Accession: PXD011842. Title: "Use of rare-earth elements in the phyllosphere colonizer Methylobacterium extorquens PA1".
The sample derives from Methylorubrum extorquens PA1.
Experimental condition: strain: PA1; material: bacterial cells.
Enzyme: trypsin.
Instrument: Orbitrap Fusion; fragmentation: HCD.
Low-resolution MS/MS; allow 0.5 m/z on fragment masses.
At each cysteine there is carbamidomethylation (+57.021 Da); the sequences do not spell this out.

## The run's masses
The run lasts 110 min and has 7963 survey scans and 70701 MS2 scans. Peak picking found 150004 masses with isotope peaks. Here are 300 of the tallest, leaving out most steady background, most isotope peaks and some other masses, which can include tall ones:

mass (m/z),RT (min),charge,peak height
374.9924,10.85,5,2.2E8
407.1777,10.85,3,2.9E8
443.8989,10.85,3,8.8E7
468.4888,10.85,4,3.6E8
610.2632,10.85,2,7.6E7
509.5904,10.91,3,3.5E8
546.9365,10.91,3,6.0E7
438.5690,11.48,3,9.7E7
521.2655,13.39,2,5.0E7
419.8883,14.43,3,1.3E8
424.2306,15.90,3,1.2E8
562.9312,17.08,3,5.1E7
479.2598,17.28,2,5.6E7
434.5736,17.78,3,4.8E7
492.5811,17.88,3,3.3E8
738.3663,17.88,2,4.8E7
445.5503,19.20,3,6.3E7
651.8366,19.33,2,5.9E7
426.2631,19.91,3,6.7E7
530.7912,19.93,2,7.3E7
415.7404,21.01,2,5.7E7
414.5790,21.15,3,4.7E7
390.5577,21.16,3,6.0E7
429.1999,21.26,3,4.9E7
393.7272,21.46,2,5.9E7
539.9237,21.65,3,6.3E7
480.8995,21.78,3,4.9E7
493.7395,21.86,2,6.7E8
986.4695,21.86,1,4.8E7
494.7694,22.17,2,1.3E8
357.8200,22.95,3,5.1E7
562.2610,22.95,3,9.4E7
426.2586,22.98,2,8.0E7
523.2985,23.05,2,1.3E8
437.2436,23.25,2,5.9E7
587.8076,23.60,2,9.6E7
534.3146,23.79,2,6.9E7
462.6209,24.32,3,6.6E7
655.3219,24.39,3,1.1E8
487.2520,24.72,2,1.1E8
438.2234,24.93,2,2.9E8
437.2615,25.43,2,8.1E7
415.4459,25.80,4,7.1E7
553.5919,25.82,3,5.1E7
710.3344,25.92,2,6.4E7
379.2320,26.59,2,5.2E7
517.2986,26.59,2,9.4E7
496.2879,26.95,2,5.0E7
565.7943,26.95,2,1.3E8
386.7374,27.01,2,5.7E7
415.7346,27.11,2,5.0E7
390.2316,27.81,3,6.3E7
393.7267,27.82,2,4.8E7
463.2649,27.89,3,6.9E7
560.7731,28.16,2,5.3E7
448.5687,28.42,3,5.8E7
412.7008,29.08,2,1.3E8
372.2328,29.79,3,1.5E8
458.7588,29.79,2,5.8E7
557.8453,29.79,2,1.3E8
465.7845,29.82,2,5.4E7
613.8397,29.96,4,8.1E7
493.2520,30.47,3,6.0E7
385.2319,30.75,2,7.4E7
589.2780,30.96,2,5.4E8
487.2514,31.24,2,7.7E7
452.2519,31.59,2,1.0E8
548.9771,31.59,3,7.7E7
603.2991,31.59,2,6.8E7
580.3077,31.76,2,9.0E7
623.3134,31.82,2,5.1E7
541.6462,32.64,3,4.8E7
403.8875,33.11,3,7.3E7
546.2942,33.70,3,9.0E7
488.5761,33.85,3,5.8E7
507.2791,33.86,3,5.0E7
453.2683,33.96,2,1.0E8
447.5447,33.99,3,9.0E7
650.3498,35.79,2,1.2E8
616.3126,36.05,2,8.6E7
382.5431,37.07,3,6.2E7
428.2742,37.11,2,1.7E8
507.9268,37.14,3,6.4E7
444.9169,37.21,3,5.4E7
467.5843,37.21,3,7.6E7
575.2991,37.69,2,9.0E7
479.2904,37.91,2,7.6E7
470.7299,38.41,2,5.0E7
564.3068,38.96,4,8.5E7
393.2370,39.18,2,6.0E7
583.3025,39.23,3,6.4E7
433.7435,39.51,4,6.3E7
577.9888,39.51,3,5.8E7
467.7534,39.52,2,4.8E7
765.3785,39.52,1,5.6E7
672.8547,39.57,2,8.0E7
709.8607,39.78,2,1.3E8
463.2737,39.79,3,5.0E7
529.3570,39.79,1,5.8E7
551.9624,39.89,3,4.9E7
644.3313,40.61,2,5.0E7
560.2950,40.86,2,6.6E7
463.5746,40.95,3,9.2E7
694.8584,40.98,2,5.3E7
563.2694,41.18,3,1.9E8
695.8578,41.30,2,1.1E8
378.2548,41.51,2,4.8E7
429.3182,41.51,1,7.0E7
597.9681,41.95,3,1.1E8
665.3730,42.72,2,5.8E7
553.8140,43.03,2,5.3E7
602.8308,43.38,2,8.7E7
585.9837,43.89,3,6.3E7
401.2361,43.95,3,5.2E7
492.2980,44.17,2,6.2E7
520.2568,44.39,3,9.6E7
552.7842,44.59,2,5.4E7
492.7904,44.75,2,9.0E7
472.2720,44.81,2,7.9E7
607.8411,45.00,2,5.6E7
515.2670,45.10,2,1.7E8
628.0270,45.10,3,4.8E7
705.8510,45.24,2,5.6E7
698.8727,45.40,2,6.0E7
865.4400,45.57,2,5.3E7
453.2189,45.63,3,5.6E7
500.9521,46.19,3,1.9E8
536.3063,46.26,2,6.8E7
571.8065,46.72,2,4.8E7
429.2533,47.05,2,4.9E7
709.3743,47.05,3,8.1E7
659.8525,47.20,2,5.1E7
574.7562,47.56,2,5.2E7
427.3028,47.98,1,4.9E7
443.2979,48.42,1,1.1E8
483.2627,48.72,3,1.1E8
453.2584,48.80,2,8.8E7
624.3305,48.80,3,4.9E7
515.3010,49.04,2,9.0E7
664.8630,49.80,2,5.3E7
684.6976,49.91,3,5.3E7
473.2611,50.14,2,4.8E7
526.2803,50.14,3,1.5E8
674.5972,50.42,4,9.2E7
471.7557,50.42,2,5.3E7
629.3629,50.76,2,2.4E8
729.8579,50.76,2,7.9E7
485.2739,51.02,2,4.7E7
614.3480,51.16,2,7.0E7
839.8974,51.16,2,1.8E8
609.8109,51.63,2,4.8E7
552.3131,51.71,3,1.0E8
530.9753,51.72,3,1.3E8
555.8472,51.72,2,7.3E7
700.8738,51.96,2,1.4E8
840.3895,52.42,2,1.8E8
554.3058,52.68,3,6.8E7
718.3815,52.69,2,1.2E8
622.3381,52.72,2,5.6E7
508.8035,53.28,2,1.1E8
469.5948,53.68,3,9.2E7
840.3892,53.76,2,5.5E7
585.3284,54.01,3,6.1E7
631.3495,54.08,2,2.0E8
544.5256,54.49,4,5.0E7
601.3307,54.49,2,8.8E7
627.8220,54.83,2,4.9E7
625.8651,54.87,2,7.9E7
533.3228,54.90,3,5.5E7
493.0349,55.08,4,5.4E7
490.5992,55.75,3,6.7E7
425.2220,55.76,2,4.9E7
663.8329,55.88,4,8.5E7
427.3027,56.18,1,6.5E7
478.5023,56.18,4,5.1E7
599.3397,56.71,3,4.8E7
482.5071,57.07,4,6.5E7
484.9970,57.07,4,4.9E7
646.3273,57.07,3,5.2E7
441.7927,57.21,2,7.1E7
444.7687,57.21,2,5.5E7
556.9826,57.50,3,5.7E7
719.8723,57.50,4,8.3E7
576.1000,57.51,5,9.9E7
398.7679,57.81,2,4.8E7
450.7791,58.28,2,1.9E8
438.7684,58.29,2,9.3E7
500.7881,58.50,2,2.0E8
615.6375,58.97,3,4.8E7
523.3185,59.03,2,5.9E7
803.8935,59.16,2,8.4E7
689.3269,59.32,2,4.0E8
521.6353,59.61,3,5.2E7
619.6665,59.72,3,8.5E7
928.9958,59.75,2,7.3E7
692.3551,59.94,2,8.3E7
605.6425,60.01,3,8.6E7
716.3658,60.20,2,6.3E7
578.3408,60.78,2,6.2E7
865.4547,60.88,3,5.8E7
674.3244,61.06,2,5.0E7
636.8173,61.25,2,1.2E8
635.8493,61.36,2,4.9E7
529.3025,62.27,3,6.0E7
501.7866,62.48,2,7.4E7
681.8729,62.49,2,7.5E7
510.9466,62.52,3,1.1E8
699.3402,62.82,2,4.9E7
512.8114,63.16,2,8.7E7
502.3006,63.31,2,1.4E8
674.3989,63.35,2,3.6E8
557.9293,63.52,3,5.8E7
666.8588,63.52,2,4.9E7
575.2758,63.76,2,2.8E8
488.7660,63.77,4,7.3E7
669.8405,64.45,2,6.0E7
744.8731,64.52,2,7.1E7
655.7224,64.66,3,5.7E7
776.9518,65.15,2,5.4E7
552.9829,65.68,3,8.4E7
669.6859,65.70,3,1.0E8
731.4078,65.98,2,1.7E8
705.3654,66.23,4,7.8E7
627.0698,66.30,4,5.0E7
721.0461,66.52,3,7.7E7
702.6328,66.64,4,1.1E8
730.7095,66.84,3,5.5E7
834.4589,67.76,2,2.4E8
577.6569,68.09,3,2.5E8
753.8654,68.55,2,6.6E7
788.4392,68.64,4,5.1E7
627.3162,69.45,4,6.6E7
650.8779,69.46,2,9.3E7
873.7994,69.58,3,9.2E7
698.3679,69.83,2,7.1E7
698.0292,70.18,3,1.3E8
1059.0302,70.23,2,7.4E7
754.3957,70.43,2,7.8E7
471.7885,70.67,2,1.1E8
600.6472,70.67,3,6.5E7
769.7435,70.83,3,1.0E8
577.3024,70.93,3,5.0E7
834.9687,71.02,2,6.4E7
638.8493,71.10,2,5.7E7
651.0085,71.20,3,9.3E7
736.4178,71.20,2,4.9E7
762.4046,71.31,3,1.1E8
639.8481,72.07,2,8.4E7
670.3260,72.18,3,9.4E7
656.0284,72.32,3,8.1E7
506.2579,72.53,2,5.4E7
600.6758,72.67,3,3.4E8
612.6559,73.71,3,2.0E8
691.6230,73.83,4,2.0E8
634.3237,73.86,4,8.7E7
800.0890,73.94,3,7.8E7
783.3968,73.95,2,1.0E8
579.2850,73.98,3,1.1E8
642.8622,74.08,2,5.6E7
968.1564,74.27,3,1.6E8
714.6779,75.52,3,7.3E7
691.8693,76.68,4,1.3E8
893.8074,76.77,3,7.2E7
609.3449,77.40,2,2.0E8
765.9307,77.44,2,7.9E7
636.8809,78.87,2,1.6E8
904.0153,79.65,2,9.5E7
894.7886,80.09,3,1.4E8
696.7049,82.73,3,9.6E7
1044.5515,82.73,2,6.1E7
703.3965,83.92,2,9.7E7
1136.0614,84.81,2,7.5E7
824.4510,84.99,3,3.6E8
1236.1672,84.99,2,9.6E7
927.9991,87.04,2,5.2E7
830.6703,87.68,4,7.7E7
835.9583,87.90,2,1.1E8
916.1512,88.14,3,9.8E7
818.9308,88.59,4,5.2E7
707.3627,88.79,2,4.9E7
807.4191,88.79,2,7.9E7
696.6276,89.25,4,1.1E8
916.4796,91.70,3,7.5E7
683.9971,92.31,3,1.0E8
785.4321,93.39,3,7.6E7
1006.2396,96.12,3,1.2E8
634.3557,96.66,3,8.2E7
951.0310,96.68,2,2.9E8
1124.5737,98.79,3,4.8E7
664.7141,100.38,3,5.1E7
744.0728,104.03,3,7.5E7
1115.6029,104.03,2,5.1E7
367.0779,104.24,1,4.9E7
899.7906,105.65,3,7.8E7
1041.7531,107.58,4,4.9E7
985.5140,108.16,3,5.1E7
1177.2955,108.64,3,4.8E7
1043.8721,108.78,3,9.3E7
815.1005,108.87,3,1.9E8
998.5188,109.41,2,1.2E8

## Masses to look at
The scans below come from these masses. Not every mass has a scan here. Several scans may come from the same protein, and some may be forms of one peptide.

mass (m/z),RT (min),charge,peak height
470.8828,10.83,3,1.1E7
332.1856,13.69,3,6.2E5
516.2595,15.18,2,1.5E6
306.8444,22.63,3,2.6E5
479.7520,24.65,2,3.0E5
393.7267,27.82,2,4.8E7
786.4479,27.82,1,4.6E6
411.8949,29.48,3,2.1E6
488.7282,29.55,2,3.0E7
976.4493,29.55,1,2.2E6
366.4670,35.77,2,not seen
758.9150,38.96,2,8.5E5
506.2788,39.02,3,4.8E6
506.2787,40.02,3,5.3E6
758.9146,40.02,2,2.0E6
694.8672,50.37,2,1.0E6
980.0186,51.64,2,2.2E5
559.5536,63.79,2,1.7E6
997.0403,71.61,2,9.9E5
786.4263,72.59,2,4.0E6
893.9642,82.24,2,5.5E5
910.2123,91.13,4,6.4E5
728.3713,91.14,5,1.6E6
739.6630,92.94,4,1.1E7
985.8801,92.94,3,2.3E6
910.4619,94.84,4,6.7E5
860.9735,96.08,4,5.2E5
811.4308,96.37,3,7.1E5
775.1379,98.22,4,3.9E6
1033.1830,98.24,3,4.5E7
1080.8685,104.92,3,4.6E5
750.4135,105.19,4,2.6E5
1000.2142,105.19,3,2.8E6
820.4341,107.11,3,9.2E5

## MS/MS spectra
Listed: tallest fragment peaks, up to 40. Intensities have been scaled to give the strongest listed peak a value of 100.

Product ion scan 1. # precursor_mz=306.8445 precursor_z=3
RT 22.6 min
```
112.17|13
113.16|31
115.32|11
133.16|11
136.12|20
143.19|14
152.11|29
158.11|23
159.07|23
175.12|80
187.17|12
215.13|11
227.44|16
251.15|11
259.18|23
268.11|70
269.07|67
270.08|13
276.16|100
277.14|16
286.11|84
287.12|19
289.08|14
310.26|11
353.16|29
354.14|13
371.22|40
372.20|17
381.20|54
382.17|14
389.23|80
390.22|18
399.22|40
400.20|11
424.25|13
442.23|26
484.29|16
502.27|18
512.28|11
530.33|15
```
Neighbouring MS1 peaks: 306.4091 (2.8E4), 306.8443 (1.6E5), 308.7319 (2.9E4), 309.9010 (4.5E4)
Peaks accounted for: 175.12 = y1; 276.16 = y2; 389.23 = y3; 286.11 = b2; 399.22 = b3; 530.33 = b4; 158.11 = y1-NH3; 268.11 = b2-H2O; 381.20 = b3-H2O; 512.28 = b4-H2O; 371.22 = a3; 390.22 = y3 M+1; 400.20 = b3 M+1
Peptide call: ERLMLTR (prob. 90%)
Protein: Small ribosomal subunit protein uS2 (rpsB, A9W4G3, Methylorubrum extorquens)

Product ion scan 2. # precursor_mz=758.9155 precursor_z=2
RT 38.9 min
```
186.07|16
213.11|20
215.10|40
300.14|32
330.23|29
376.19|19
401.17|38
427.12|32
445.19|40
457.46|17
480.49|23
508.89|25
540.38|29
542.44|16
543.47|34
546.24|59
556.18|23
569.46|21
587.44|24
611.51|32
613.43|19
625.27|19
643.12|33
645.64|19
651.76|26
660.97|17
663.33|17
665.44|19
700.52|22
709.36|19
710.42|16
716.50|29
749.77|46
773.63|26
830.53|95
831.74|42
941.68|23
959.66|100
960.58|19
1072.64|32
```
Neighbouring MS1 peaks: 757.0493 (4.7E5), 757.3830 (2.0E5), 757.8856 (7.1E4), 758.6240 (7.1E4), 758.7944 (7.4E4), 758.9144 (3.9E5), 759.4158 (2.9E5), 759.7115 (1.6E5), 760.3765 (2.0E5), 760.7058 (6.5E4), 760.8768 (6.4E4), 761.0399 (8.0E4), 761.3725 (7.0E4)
Peaks accounted for: 376.19 = y3; 546.24 = y5; 645.64 = y6; 716.50 = y7; 773.63 = y8; 830.53 = y9; 959.66 = y10; 480.49 = y10++; 1072.64 = y11; 587.44 = y12++; 709.36 = y14++; 215.10 = b2; 445.19 = b4; 700.52 = y14-H2O++; 427.12 = b4-H2O; 540.38 = b5-H2O; 749.77 = precursor-H2O++; 960.58 = y10 M+1
Peptide call: VDETLEGGAVGLTKK (prob. 99%)
Protein: Small ribosomal subunit protein uS2 (rpsB, A9W4G3, Methylorubrum extorquens)

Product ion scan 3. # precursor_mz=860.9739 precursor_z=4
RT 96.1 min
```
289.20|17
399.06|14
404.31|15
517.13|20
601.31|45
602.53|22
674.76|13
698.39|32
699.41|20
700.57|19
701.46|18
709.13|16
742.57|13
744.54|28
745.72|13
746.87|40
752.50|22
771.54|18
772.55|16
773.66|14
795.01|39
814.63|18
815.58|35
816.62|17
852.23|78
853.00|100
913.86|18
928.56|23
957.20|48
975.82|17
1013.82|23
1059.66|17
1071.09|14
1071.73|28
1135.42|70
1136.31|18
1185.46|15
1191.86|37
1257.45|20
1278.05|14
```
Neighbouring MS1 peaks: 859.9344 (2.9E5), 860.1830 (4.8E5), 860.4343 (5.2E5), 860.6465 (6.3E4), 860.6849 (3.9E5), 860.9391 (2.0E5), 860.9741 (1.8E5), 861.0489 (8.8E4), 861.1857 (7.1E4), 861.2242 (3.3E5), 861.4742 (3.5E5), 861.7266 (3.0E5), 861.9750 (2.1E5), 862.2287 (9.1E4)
Peaks accounted for: 289.20 = y2; 404.31 = y3; 517.13 = y4; 744.54 = y6; 815.58 = y7; 928.56 = y8; 1059.66 = y9; 814.63 = y14++; 674.76 = y17+++; 698.39 = b6; 957.20 = b17++; 1013.82 = b18++; 1071.09 = b19++; 1135.42 = b20++; 1191.86 = b21++; 795.01 = b21+++; 1257.45 = b22++; 975.82 = b26+++; 745.72 = y6 M+1; 816.62 = y7 M+1
Peptide call: RVESLLPITNPTVHQQVLDQIMLANLLDNR (prob. 99%)
Protein: Polyphosphate kinase (ppk, A0A1S1P539, Methylorubrum extorquens)

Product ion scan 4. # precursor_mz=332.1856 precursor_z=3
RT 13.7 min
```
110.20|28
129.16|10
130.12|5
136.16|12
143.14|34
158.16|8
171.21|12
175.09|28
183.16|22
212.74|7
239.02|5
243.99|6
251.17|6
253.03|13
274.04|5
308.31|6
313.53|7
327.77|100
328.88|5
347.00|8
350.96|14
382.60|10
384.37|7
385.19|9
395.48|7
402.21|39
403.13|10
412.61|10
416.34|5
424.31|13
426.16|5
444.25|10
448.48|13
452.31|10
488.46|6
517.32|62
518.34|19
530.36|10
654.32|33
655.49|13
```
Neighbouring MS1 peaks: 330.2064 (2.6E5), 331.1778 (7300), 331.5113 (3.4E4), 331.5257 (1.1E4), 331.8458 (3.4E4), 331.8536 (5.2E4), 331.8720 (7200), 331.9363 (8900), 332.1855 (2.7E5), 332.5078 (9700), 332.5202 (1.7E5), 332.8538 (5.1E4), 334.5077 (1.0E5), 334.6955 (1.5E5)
Peaks accounted for: 175.09 = y1; 274.04 = y2; 402.21 = y3; 517.32 = y4; 654.32 = y5; 327.77 = y5++; 412.61 = y7++; 448.48 = y8++; 158.16 = y1-NH3; 385.19 = y3-NH3; 143.14 = a2; 171.21 = b2 or b4++; 110.20 = immonium H; 403.13 = y3 M+1; 518.34 = y4 M+1; 655.49 = y5 M+1
Peptide call: VAGLHDQVR (prob. 99%)
Protein: Polyphosphate kinase (ppk, A0A1S1P539, Methylorubrum extorquens)

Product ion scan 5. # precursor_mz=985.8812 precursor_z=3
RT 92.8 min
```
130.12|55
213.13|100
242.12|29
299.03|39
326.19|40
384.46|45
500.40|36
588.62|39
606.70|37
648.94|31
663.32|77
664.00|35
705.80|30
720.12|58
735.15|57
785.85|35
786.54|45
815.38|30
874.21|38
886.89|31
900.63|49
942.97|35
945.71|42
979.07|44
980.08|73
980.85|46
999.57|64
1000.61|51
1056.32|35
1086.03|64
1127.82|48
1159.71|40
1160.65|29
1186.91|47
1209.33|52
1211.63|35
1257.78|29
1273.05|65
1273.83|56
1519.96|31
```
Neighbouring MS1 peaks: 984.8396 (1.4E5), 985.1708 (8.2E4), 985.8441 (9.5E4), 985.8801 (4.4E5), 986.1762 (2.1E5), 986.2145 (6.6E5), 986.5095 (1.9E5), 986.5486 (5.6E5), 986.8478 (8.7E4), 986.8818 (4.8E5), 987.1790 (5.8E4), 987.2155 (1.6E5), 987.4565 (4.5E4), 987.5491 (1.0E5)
Peaks accounted for: 1159.71 = y10; 979.07 = y17++; 1086.03 = y20++; 1273.05 = y23++; 886.89 = y24+++; 242.12 = b3; 786.54 = b8; 900.63 = b10; 999.57 = b11; 500.40 = b11++; 1211.63 = b13; 606.70 = b13++; 663.32 = b14++; 815.38 = a9; 980.08 = precursor-H2O+++; 1000.61 = b11 M+1; 1160.65 = y10 M+1
Peptide call: ALGGIKDMGGVPDLLFVIDTNKEQLAIK (prob. 90%)
Protein: Small ribosomal subunit protein uS2 (rpsB, A9W4G3, Methylorubrum extorquens)

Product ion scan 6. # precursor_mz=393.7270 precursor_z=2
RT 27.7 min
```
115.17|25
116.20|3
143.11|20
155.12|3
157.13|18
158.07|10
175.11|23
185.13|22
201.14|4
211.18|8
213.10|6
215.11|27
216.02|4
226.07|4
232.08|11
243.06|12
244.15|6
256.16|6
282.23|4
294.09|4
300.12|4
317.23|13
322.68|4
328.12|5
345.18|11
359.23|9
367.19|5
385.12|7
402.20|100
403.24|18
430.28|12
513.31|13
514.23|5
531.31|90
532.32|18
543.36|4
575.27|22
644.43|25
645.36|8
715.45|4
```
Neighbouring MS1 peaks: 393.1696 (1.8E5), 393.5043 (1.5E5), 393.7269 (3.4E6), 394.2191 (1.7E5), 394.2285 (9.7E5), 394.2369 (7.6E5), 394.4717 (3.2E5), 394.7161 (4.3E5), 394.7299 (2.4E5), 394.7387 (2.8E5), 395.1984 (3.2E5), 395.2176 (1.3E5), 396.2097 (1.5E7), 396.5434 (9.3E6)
Peaks accounted for: 175.11 = y1; 232.08 = y2; 345.18 = y3; 402.20 = y4; 531.31 = y5; 644.43 = y6; 322.68 = y6++; 715.45 = y7; 143.11 = b2; 256.16 = b3; 157.13 = y1-H2O; 215.11 = y2-NH3; 328.12 = y3-NH3; 513.31 = y5-H2O; 367.19 = b4-H2O; 115.17 = a2; 403.24 = y4 M+1; 532.32 = y5 M+1; 645.36 = y6 M+1
Peptide call: AAIEGIGR (prob. 99%)
Protein: Small ribosomal subunit protein uS2 (rpsB, A9W4G3, Methylorubrum extorquens)

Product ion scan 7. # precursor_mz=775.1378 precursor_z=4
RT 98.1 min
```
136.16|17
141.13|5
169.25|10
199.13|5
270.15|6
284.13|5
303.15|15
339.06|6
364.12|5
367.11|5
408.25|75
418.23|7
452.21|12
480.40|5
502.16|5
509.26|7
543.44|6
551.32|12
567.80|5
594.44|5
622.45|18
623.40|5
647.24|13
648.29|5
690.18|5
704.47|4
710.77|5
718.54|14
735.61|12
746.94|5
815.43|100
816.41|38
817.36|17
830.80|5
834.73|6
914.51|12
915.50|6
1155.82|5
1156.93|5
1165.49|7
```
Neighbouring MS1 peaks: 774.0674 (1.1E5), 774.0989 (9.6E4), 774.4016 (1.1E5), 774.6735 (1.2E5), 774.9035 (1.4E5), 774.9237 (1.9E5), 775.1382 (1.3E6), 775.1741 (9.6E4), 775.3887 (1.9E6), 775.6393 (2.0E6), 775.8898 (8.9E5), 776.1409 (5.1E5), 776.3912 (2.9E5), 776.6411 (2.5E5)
Peaks accounted for: 303.15 = y3; 418.23 = y4; 647.24 = y6; 718.54 = y7; 815.43 = y8; 408.25 = y8++; 914.51 = y9; 830.80 = y16++; 284.13 = b3; 480.40 = b5; 551.32 = b6; 622.45 = b7; 735.61 = b8; 834.73 = b9; 594.44 = a7; 136.16 = immonium Y; 623.40 = b7 M+1; 648.29 = y6 M+1; 816.41 = y8 M+1; 915.50 = y9 M+1
Peptide call: LGIPVAAIVDTNCNPDGISYIVPANDDAGR (prob. 90%)
Protein: Small ribosomal subunit protein uS2 (rpsB, A9W4G3, Methylorubrum extorquens)

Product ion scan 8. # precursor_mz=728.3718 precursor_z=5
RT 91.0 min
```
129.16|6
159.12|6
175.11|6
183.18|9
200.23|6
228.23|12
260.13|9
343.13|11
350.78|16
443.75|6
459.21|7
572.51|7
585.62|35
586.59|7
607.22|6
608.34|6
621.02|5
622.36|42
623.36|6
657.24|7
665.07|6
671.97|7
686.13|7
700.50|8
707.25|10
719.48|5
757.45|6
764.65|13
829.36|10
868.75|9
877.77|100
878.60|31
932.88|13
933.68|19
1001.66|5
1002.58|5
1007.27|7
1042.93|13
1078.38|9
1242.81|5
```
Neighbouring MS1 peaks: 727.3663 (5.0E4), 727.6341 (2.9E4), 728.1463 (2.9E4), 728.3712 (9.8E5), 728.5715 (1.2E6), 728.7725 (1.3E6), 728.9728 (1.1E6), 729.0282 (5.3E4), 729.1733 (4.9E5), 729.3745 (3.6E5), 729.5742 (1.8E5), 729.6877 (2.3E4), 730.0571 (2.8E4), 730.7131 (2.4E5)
Peaks accounted for: 175.11 = y1; 459.21 = y4; 700.50 = y6; 350.78 = y6++; 443.75 = y8++; 1001.66 = y9; 1242.81 = y11; 707.25 = y13++; 764.65 = y14++; 829.36 = y15++; 877.77 = y16++; 585.62 = y16+++; 1007.27 = y18++; 671.97 = y18+++; 1042.93 = y19++; 1078.38 = y20++; 228.23 = b2; 343.13 = b3; 686.13 = b11++; 200.23 = a2; 932.88 = y17-H2O++ or y17-NH3++; 159.12 = immonium W
Peptide call: LNDAGVWHYWQIAAMQPEDVAKLDADLKLNGR (prob. 99%)
Protein: Small ribosomal subunit protein uS2 (rpsB, A9W4G3, Methylorubrum extorquens)

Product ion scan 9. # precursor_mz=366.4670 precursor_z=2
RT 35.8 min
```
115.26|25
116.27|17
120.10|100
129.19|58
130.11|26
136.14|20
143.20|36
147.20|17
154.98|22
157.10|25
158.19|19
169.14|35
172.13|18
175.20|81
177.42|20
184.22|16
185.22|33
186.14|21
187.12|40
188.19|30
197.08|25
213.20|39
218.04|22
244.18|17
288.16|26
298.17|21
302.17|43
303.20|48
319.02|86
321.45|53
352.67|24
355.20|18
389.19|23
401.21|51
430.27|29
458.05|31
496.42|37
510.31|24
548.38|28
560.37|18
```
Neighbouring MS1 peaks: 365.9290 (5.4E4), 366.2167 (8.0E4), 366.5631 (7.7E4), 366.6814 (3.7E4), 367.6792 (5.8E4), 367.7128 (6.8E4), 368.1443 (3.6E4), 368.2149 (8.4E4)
Peaks accounted for: none made
Peptide call: no confident match

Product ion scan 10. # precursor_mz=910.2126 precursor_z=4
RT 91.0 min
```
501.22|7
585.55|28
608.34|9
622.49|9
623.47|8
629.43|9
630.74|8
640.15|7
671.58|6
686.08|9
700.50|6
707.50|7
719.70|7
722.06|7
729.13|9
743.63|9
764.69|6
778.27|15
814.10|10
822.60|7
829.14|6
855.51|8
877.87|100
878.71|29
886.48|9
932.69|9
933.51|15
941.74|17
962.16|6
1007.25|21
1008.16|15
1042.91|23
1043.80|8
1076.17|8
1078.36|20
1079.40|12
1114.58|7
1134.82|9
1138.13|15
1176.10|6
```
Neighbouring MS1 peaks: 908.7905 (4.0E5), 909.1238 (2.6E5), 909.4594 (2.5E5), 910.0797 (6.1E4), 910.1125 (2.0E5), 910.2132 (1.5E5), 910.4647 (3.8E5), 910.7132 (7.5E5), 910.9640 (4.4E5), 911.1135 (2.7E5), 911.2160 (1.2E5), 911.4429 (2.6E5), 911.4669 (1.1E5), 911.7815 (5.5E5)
Same neutral mass as scan 8, in a different charge state and at about the same time. The peaks in common include that scan's y6, y14++, y15++, y16++, y16+++, y18++, y19++ and y20++.
Peaks accounted for: 700.50 = y6; 886.48 = y8; 501.22 = y9++; 1114.58 = y10; 764.69 = y14++; 829.14 = y15++; 877.87 = y16++; 585.55 = y16+++; 941.74 = y17++; 1007.25 = y18++; 1042.91 = y19++; 1078.36 = y20++; 1134.82 = y21++; 686.08 = b11++; 778.27 = b13++; 932.69 = y17-H2O++
Peptide call: LNDAGVWHYWQIAAMQPEDVAKLDADLKLNGR (prob. 90%)
Protein: Small ribosomal subunit protein uS2 (rpsB, A9W4G3, Methylorubrum extorquens)

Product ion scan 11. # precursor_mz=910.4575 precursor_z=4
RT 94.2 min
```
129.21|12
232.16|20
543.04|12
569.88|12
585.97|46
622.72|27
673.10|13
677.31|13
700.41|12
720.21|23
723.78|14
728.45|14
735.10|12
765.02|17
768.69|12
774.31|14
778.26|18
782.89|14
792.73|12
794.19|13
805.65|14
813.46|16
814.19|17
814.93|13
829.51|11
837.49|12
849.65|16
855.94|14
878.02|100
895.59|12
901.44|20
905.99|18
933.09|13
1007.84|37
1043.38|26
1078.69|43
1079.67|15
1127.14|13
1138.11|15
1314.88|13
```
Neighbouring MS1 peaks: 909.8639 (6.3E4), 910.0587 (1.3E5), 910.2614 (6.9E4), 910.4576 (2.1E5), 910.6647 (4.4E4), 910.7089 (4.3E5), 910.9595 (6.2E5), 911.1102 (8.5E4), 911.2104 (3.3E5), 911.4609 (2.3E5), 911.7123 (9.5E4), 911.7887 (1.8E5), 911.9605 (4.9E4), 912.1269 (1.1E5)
Peaks accounted for: 232.16 = y2; 1314.88 = y12; 765.02 = y14++; 829.51 = y15++; 878.02 = y16++; 585.97 = y16+++; 1007.84 = y18++; 1043.38 = y19++; 1078.69 = y20++; 1138.11 = y30+++; 778.26 = b13++; 813.46 = b14++; 933.09 = y17-H2O++; 728.45 = a7; 905.99 = precursor-H2O++++
Peptide call: LNDAGVWHYWQIAAMQPEDVAKLDADLKLN[Deamidated]GR (prob. 40%)
Protein: Small ribosomal subunit protein uS2 (rpsB, A9W4G3, Methylorubrum extorquens), if the peptide is right

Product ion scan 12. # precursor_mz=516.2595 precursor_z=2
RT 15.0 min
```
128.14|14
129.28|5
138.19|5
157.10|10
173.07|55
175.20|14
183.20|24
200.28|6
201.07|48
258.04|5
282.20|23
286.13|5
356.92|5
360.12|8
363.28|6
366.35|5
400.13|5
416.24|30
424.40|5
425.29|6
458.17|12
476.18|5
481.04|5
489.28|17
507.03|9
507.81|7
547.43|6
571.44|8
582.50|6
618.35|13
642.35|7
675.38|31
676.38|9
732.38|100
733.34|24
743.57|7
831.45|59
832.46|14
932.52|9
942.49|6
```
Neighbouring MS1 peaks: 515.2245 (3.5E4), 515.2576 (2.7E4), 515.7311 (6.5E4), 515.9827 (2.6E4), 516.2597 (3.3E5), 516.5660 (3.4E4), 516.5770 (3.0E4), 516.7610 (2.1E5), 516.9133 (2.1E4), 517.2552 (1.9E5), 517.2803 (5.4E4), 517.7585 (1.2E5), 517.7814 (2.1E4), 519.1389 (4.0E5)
Peaks accounted for: 175.20 = y1; 360.12 = y3; 489.28 = y4; 618.35 = y5; 675.38 = y6; 732.38 = y7; 831.45 = y8; 416.24 = y8++; 932.52 = y9; 201.07 = b2; 743.57 = b8; 157.10 = y1-H2O; 183.20 = b2-H2O; 282.20 = b3-H2O; 173.07 = a2; 676.38 = y6 M+1; 733.34 = y7 M+1; 832.46 = y8 M+1
Peptide call: VTVGGEEANR (prob. 99%)
Protein: Histidinol-phosphate aminotransferase (hisC, A0AAX3WN90, Methylorubrum extorquens)

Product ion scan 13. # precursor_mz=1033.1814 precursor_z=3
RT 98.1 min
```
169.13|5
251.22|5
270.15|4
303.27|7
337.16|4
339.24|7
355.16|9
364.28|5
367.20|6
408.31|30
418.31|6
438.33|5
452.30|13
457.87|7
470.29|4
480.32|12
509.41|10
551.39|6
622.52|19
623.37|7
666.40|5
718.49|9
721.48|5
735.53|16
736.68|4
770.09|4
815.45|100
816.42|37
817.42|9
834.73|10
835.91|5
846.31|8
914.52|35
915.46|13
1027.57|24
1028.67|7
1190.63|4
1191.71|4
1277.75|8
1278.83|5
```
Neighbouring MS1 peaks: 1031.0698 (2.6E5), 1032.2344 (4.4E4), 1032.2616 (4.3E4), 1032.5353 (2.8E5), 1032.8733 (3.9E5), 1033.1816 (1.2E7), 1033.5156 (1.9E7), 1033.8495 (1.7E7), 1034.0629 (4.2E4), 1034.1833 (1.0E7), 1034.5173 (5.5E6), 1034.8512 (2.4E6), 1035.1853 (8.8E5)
Same neutral mass as scan 7, in a different charge state and at about the same time. Shared peaks include scan 7's b8, b9, y3, y4, y7, y8, y8++ and y9.
Peaks accounted for: 303.27 = y3; 418.31 = y4; 718.49 = y7; 815.45 = y8; 408.31 = y8++; 914.52 = y9; 457.87 = y9++; 1027.57 = y10; 1190.63 = y11; 1277.75 = y12; 480.32 = b5; 551.39 = b6; 622.52 = b7; 735.53 = b8; 834.73 = b9; 623.37 = b7 M+1; 736.68 = b8 M+1; 816.42 = y8 M+1; 835.91 = b9 M+1; 915.46 = y9 M+1; 1028.67 = y10 M+1; 1278.83 = y12 M+1
Peptide call: LGIPVAAIVDTNCNPDGISYIVPANDDAGR (prob. 90%)
Protein: Small ribosomal subunit protein uS2 (rpsB, A9W4G3, Methylorubrum extorquens)

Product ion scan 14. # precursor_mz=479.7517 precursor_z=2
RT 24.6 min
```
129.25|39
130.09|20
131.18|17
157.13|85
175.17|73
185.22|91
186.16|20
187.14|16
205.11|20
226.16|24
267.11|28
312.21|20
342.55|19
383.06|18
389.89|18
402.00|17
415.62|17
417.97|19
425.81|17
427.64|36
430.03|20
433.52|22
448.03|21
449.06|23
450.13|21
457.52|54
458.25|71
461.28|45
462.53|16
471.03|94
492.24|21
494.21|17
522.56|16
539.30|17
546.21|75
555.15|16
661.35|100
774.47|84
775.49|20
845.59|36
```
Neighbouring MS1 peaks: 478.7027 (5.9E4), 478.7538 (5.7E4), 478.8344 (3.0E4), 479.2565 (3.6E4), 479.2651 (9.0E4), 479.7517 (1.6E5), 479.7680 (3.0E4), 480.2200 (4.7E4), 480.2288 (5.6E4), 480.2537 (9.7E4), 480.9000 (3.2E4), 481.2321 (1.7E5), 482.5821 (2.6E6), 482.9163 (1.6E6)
Peaks accounted for: 175.17 = y1; 546.21 = y4; 661.35 = y5; 774.47 = y6; 845.59 = y7; 185.22 = b2; 157.13 = a2 or y1-H2O; 471.03 = precursor-H2O++; 775.49 = y6 M+1
Peptide call: LALDQQDR (prob. 99%)
Protein: Polyphosphate kinase (ppk, A0A1S1P539, Methylorubrum extorquens)

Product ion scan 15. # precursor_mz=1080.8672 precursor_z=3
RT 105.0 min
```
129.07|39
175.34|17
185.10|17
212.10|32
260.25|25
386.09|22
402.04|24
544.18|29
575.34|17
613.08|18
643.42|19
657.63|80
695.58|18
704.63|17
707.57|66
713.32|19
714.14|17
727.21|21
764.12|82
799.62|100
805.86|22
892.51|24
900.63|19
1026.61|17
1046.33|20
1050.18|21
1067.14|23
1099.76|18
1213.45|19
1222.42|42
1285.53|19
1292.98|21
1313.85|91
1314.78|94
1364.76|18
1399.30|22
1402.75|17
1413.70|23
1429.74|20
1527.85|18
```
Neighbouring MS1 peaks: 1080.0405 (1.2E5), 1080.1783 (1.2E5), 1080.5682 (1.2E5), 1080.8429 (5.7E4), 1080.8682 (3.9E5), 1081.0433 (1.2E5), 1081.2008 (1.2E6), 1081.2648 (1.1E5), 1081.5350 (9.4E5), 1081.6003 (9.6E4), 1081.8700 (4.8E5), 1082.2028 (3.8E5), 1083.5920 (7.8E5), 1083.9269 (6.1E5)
Peaks accounted for: 260.25 = y2; 402.04 = y7++; 1313.85 = y12; 657.63 = y12++; 1314.78 = y22++; 386.09 = b3; 1099.76 = b9; 1285.53 = b10; 643.42 = b10++; 1413.70 = b11; 707.57 = b11++; 764.12 = b12++; 900.63 = b15++; 129.07 = a1 or y1-H2O; 544.18 = y5-NH3 or y10++; 799.62 = b13++ or b7
Peptide call: [Carbamyl]-LNDAGVWHYWQIAAMQPEDVAKLDADLK (prob. 30%)
Protein: Small ribosomal subunit protein uS2 (rpsB, A9W4G3, Methylorubrum extorquens), if the peptide is right

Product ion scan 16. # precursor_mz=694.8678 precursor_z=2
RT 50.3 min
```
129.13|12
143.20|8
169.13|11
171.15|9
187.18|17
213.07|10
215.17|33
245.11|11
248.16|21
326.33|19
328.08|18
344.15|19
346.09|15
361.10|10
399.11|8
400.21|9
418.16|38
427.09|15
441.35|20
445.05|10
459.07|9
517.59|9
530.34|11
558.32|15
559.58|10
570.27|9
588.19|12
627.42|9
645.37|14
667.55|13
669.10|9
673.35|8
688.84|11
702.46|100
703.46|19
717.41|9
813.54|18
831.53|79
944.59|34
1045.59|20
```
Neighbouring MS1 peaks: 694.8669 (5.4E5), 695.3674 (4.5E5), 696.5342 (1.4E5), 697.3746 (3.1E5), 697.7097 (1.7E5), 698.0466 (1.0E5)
Compared with scan 2, the neutral mass is about 128.10 Da lighter. Recurring here: scan 2's b2 and b4. Shifted by that mass: scan 2's y3 to 248.16 (y2 here), y5 to 418.16 (y4 here), y8 to 645.37 (y7 here), y9 to 702.46 (y8 here), y10 to 831.53 (y9 here).
Peaks accounted for: 248.16 = y2; 361.10 = y3; 418.16 = y4; 645.37 = y7; 702.46 = y8; 831.53 = y9; 944.59 = y10; 1045.59 = y11; 215.17 = b2; 344.15 = b3; 445.05 = b4; 558.32 = b5; 129.13 = y1-H2O; 400.21 = y4-H2O; 570.27 = y6-H2O; 627.42 = y7-H2O; 427.09 = b4-H2O; 187.18 = a2; 530.34 = a5; 703.46 = y8 M+1
Peptide call: VDETLEGGAVGLTK (prob. 99%)
Protein: Small ribosomal subunit protein uS2 (rpsB, A9W4G3, Methylorubrum extorquens)

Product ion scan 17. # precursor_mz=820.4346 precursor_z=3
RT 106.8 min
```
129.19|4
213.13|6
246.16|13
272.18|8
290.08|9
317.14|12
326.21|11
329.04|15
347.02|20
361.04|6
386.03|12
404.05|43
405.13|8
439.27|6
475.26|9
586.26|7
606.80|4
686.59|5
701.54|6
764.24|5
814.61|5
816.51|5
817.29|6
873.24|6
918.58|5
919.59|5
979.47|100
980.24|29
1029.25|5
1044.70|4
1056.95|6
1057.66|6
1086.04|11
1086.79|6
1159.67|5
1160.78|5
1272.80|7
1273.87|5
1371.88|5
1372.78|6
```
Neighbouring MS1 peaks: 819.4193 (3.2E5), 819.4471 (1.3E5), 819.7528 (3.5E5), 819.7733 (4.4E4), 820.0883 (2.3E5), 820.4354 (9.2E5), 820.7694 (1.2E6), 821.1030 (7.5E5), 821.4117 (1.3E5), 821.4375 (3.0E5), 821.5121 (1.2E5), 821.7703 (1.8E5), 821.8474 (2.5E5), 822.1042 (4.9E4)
Against scan 5, the neutral mass is about 496.34 Da lighter. The peaks in common include that scan's y10, y17++ and y20++. Shifted by that mass: scan 5's b8 to 290.08 (b2 here), b10 to 404.05 (b4 here).
Peaks accounted for: 701.54 = y6; 1044.70 = y9; 1159.67 = y10; 1272.80 = y11; 1371.88 = y12; 686.59 = y12++; 816.51 = y14++; 873.24 = y15++; 979.47 = y17++; 1086.04 = y20++; 290.08 = b2; 347.02 = b3; 404.05 = b4; 129.19 = y1-H2O; 272.18 = b2-H2O; 329.04 = b3-H2O; 386.03 = b4-H2O; 475.26 = a5; 814.61 = precursor-H2O+++; 405.13 = b4 M+1; 1273.87 = y11 M+1
Peptide call: [Carbamyl]-DMGGVPDLLFVIDTNKEQLAIK (prob. 85%)
Protein: Small ribosomal subunit protein uS2 (rpsB, A9W4G3, Methylorubrum extorquens)

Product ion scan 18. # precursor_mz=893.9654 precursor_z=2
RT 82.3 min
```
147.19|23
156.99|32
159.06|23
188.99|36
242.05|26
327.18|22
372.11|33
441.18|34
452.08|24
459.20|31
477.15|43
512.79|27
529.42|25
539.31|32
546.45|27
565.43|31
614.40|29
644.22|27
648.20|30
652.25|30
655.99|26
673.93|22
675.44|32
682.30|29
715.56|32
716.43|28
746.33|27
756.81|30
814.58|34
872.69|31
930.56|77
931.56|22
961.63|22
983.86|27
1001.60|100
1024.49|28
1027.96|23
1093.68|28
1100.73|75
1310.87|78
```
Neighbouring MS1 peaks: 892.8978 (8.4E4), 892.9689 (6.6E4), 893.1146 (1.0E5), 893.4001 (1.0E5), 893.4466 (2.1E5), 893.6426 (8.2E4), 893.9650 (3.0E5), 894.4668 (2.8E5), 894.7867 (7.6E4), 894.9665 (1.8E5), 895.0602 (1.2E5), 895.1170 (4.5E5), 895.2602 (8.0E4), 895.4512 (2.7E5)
Peaks accounted for: 147.19 = y1; 546.45 = y6; 675.44 = y7; 746.33 = y8; 930.56 = y10; 1001.60 = y11; 1100.73 = y12; 1310.87 = y14; 655.99 = y14++; 756.81 = y16++; 188.99 = b2; 477.15 = b5; 529.42 = y6-NH3; 372.11 = b4-H2O; 459.20 = b5-H2O; 1024.49 = b11-NH3; 931.56 = y10 M+1
Peptide call: TSSNSPIVAALAEAAEAGK (prob. 99%)
Protein: Polyphosphate kinase (ppk, A0A1S1P539, Methylorubrum extorquens)

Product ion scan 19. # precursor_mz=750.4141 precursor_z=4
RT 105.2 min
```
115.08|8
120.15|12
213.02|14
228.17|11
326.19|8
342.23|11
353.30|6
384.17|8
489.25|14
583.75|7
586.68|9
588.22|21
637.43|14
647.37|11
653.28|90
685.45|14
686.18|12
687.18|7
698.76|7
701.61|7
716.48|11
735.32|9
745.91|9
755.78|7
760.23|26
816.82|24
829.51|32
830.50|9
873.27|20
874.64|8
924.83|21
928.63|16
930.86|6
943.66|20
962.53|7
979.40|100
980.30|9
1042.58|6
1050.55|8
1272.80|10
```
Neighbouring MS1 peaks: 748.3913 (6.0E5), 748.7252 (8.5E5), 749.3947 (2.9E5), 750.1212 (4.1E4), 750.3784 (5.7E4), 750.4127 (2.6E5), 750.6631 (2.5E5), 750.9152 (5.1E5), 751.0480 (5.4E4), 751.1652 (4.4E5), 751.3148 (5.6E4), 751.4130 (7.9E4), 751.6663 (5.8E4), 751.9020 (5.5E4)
Relative to scan 17, the neutral mass is about 539.35 Da heavier. The peaks in common include that scan's y6, y11, y14++, y15++ and y17++.
Peaks accounted for: 701.61 = y6; 943.66 = y8; 1272.80 = y11; 760.23 = y13++; 816.82 = y14++; 873.27 = y15++; 930.86 = y16++; 979.40 = y17++; 653.28 = y17+++; 924.83 = y26+++; 962.53 = y27+++; 115.08 = b1; 228.17 = b2; 342.23 = b4; 1042.58 = b11; 829.51 = b8 or y7; 120.15 = immonium F
Peptide call: [Carbamyl]-ALGGIKDMGGVPDLLFVIDTNKEQLAIK (prob. 85%)
Protein: Small ribosomal subunit protein uS2 (rpsB, A9W4G3, Methylorubrum extorquens)

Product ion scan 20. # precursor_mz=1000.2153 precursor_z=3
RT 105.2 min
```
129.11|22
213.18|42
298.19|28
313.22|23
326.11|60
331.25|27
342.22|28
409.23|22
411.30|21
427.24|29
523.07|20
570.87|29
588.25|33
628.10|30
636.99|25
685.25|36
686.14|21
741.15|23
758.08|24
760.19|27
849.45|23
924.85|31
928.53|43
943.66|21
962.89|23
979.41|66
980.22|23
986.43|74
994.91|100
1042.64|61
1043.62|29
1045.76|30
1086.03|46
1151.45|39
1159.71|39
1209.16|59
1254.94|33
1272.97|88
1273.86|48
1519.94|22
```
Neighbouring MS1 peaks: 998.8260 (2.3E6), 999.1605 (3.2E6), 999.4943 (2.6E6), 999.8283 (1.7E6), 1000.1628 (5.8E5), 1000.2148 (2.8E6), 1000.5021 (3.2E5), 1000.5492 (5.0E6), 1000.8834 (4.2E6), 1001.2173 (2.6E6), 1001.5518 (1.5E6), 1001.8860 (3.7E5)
Peaks accounted for: none made
Peptide call: unassigned

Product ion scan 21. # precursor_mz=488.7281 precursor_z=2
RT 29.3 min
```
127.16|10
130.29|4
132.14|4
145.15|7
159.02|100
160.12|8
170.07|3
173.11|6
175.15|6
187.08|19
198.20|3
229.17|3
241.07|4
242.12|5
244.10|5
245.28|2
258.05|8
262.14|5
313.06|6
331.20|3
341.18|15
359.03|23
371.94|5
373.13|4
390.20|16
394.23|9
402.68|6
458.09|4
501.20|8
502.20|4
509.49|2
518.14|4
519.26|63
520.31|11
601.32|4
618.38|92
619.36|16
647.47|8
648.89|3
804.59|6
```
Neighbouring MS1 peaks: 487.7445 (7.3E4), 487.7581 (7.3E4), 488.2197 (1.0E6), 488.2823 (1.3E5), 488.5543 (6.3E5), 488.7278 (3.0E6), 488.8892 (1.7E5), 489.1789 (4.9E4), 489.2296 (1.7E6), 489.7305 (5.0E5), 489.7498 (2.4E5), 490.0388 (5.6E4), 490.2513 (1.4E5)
Peaks accounted for: 175.15 = y1; 262.14 = y2; 390.20 = y3; 519.26 = y4; 618.38 = y5; 402.68 = y6++; 173.11 = b2; 359.03 = b3; 458.09 = b4; 244.10 = y2-H2O; 501.20 = y4-H2O; 601.32 = y5-NH3; 341.18 = b3-H2O; 145.15 = a2; 331.20 = a3; 159.02 = immonium W; 520.31 = y4 M+1; 619.36 = y5 M+1
Peptide call: DGWVEQSR (prob. 99%)
Protein: Small ribosomal subunit protein uS2 (rpsB, A9W4G3, Methylorubrum extorquens)

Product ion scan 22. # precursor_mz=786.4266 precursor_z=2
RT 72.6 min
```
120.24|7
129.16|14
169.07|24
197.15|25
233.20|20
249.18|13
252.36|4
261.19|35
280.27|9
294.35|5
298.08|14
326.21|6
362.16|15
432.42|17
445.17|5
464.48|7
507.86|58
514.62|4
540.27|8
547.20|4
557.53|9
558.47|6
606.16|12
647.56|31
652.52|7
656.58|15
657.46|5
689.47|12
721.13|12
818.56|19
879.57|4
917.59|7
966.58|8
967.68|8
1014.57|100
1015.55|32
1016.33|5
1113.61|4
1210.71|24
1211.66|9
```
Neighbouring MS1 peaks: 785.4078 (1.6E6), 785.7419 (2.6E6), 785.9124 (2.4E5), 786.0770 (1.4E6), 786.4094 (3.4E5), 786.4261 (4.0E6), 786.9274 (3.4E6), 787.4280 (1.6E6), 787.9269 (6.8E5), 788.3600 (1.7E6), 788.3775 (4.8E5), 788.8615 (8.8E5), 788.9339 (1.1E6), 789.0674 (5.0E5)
Peaks accounted for: 432.42 = y4; 547.20 = y5; 689.47 = y7; 818.56 = y8; 917.59 = y9; 1014.57 = y10; 507.86 = y10++; 1113.61 = y11; 557.53 = y11++; 1210.71 = y12; 606.16 = y12++; 656.58 = y13++; 261.19 = b2; 362.16 = b3; 647.56 = y13-H2O++; 721.13 = y14-H2O++; 540.27 = b5-H2O; 233.20 = a2; 120.24 = immonium F; 1015.55 = y10 M+1; 1211.66 = y12 M+1
Peptide call: IFTPVPVEAADLGSR (prob. 99%)
Protein: SMI1/KNR4 family protein (KEC54_18285, A0A1P8QS11, Methylorubrum extorquens)

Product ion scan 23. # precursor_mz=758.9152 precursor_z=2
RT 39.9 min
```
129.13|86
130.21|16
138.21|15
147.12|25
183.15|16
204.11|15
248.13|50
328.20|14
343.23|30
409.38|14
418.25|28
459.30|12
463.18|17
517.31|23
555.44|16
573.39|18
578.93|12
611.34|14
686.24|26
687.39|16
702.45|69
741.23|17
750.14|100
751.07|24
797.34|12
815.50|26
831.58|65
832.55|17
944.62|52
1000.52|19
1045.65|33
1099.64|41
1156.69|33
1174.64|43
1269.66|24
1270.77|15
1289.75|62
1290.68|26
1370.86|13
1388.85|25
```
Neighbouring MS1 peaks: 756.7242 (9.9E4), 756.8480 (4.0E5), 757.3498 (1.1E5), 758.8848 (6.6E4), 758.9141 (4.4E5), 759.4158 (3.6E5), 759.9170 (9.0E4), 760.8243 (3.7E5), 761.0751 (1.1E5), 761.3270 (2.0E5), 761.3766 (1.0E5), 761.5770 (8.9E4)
Relative to scan 16, this peptide measures about 128.09 Da heavier. The peaks in common include that scan's y2, y4, y8, y9, y10 and y11. Moved by the same mass: scan 16's b2 to 343.23 (b3 here), b4 to 573.39 (b5 here).
Peaks accounted for: 147.12 = y1; 248.13 = y2; 418.25 = y4; 517.31 = y5; 702.45 = y8; 831.58 = y9; 944.62 = y10; 1045.65 = y11; 1174.64 = y12; 1289.75 = y13; 1388.85 = y14; 343.23 = b3; 573.39 = b5; 815.50 = b7; 1000.52 = b10; 1099.64 = b11; 1156.69 = b12; 1269.66 = b13; 1370.86 = b14; 129.13 = y1-H2O; 555.44 = b5-H2O; 578.93 = b12++ or y12-H2O++; 750.14 = precursor-H2O++; 832.55 = y9 M+1; 1270.77 = b13 M+1; 1290.68 = y13 M+1
Peptide call: KVDETLEGGAVGLTK (prob. 99%)
Protein: Small ribosomal subunit protein uS2 (rpsB, A9W4G3, Methylorubrum extorquens)

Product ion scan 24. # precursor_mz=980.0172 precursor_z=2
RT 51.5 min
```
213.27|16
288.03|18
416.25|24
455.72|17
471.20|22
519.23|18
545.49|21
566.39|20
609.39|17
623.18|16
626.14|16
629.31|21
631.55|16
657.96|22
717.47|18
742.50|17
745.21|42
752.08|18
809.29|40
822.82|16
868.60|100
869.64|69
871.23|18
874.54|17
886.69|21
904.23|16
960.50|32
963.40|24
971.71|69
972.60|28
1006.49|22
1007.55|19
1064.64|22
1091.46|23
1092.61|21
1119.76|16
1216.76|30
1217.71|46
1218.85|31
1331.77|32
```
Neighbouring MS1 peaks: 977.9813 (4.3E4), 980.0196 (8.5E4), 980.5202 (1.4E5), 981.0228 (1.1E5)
Peaks accounted for: 288.03 = y2; 416.25 = y3; 545.49 = y4; 868.60 = y7; 1119.76 = y9; 1216.76 = y10; 745.21 = y13++; 809.29 = y14++; 213.27 = b2; 471.20 = b4; 629.31 = b6; 1091.46 = b10; 869.64 = y7 M+1
Peptide call: VLEESANPNHPLLEQLR (prob. 99%)
Protein: Polyphosphate kinase (ppk, A0A1S1P539, Methylorubrum extorquens)

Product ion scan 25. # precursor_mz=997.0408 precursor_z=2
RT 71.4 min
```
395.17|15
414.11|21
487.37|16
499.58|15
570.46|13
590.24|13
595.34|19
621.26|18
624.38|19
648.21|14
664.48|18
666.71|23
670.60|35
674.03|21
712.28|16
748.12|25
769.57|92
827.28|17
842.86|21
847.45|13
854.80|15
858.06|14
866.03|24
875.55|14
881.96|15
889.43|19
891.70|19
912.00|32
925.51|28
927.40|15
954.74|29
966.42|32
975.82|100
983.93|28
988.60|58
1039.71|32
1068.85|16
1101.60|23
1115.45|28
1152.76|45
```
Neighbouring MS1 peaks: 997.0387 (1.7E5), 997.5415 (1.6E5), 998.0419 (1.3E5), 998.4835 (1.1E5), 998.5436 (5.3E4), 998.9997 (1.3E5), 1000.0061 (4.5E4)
Peaks accounted for: 487.37 = y4; 769.57 = y7; 925.51 = y9; 1039.71 = y10; 1152.76 = y11; 748.12 = y14++; 912.00 = y17++
Peptide call: [Carbamyl]-GAPDDLTKLNGVGPQLVQK (prob. 35%)
Protein: Small ribosomal subunit protein uS2 (rpsB, A9W4G3, Methylorubrum extorquens), if the peptide is right

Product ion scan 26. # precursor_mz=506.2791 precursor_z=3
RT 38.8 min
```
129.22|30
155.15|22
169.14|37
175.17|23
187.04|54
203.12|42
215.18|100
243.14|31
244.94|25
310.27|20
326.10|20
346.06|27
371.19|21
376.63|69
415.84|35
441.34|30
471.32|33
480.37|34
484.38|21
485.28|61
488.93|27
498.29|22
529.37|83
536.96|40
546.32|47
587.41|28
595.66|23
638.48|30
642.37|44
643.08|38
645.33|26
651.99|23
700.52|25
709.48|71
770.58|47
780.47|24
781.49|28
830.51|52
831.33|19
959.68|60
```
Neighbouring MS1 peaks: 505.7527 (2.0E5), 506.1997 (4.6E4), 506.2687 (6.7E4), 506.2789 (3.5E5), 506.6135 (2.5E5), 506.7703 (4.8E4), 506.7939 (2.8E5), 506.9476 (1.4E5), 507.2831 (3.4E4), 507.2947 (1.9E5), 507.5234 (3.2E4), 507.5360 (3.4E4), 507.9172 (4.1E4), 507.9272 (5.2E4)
The same neutral mass as scan 2, in a different charge state and at about the same time. The peaks in common include scan 2's b2, y5, y6, y9, y10, y10++, y12++ and y14++.
Peaks accounted for: 546.32 = y5; 645.33 = y6; 830.51 = y9; 415.84 = y9++; 959.68 = y10; 480.37 = y10++; 536.96 = y11++; 587.41 = y12++; 651.99 = y13++; 709.48 = y14++; 215.18 = b2; 129.22 = y1-H2O; 700.52 = y14-H2O++; 326.10 = b3-H2O; 187.04 = a2; 831.33 = y9 M+1
Peptide call: VDETLEGGAVGLTKK (prob. 99%)
Protein: Small ribosomal subunit protein uS2 (rpsB, A9W4G3, Methylorubrum extorquens)

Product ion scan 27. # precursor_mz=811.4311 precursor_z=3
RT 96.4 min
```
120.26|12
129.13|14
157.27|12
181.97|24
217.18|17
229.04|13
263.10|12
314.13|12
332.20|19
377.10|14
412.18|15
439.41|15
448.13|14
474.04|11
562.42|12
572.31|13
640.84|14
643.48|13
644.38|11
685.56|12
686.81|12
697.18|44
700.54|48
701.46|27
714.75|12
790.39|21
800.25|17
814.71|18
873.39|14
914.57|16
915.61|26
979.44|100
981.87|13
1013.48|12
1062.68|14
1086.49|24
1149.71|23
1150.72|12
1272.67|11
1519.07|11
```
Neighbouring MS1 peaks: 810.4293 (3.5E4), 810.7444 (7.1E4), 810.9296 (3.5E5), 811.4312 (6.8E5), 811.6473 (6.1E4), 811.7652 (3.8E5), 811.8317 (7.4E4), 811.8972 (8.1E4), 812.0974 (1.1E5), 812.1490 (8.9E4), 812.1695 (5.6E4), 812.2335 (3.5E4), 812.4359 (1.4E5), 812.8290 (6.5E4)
Relative to scan 17, this peptide measures about 27.01 Da lighter. The peaks in common include scan 17's y11, y12++, y15++ and y17++. Shifted by that mass: that scan's b2 to 263.10, b4 to 377.10.
Peaks accounted for: 572.31 = y5; 1272.67 = y11; 686.81 = y12++; 1519.07 = y13; 873.39 = y15++; 979.44 = y17++; 263.10 = b2; 377.10 = b4; 914.57 = b9; 129.13 = y1-H2O; 448.13 = a5; 120.26 = immonium F
Peptide call: DM[Oxidation]GGVPDLLFVIDTNKEQLAIK (prob. 90%)
Protein: Small ribosomal subunit protein uS2 (rpsB, A9W4G3, Methylorubrum extorquens)

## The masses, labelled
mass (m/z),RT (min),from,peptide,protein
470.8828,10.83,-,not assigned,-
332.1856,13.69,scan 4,VAGLHDQVR,ppk
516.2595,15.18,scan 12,VTVGGEEANR,hisC
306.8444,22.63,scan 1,ERLMLTR,rpsB
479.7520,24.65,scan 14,LALDQQDR,ppk
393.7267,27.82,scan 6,AAIEGIGR,rpsB
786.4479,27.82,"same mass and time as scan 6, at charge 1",AAIEGIGR,rpsB
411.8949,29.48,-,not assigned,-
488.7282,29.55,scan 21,DGWVEQSR,rpsB
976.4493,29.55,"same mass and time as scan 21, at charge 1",DGWVEQSR,rpsB
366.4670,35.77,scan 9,not assigned,-
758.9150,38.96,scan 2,VDETLEGGAVGLTKK,rpsB
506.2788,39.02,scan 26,VDETLEGGAVGLTKK,rpsB
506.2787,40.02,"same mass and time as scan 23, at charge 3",KVDETLEGGAVGLTK,rpsB
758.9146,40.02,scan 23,KVDETLEGGAVGLTK,rpsB
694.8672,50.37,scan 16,VDETLEGGAVGLTK,rpsB
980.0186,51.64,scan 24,VLEESANPNHPLLEQLR,ppk
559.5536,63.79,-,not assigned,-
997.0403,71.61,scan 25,[Carbamyl]-GAPDDLTKLNGVGPQLVQK (only a guess),"rpsB, if the peptide is right"
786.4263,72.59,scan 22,IFTPVPVEAADLGSR,SMI1/KNR4 family protein (A0A1P8QS11)
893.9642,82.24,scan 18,TSSNSPIVAALAEAAEAGK,ppk
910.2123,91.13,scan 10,LNDAGVWHYWQIAAMQPEDVAKLDADLKLNGR,rpsB
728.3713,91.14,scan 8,LNDAGVWHYWQIAAMQPEDVAKLDADLKLNGR,rpsB
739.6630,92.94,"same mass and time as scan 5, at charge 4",ALGGIKDMGGVPDLLFVIDTNKEQLAIK,rpsB
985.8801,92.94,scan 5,ALGGIKDMGGVPDLLFVIDTNKEQLAIK,rpsB
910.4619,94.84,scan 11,LNDAGVWHYWQIAAMQPEDVAKLDADLKLN[Deamidated]GR (only a guess),"rpsB, if the peptide is right"
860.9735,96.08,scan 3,RVESLLPITNPTVHQQVLDQIMLANLLDNR,ppk
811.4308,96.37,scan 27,DM[Oxidation]GGVPDLLFVIDTNKEQLAIK,rpsB
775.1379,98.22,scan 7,LGIPVAAIVDTNCNPDGISYIVPANDDAGR,rpsB
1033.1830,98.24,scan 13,LGIPVAAIVDTNCNPDGISYIVPANDDAGR,rpsB
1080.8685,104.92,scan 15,[Carbamyl]-LNDAGVWHYWQIAAMQPEDVAKLDADLK (only a guess),"rpsB, if the peptide is right"
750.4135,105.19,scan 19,[Carbamyl]-ALGGIKDMGGVPDLLFVIDTNKEQLAIK,rpsB
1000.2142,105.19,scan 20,not assigned,-
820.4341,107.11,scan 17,[Carbamyl]-DMGGVPDLLFVIDTNKEQLAIK,rpsB

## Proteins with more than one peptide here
- Scans 1, 2, 5, 6, 7, 8, 10, 13, 16, 17, 19, 21, 23, 26 and 27: 10 peptides of Small ribosomal subunit protein uS2 (rpsB, A9W4G3, Methylorubrum extorquens). These scans cover residues 117-139, 147-174, 179-208, 220-227, 305-336 and 340-347 of its 355 residues. Scans 11, 15 and 25 may belong here too.
- Scans 3, 4, 14, 18 and 24: 5 peptides of Polyphosphate kinase (ppk, A0A1S1P539, Methylorubrum extorquens). These scans cover residues 101-117, 134-142, 169-176, 452-470 and 702-731 of its 788 residues.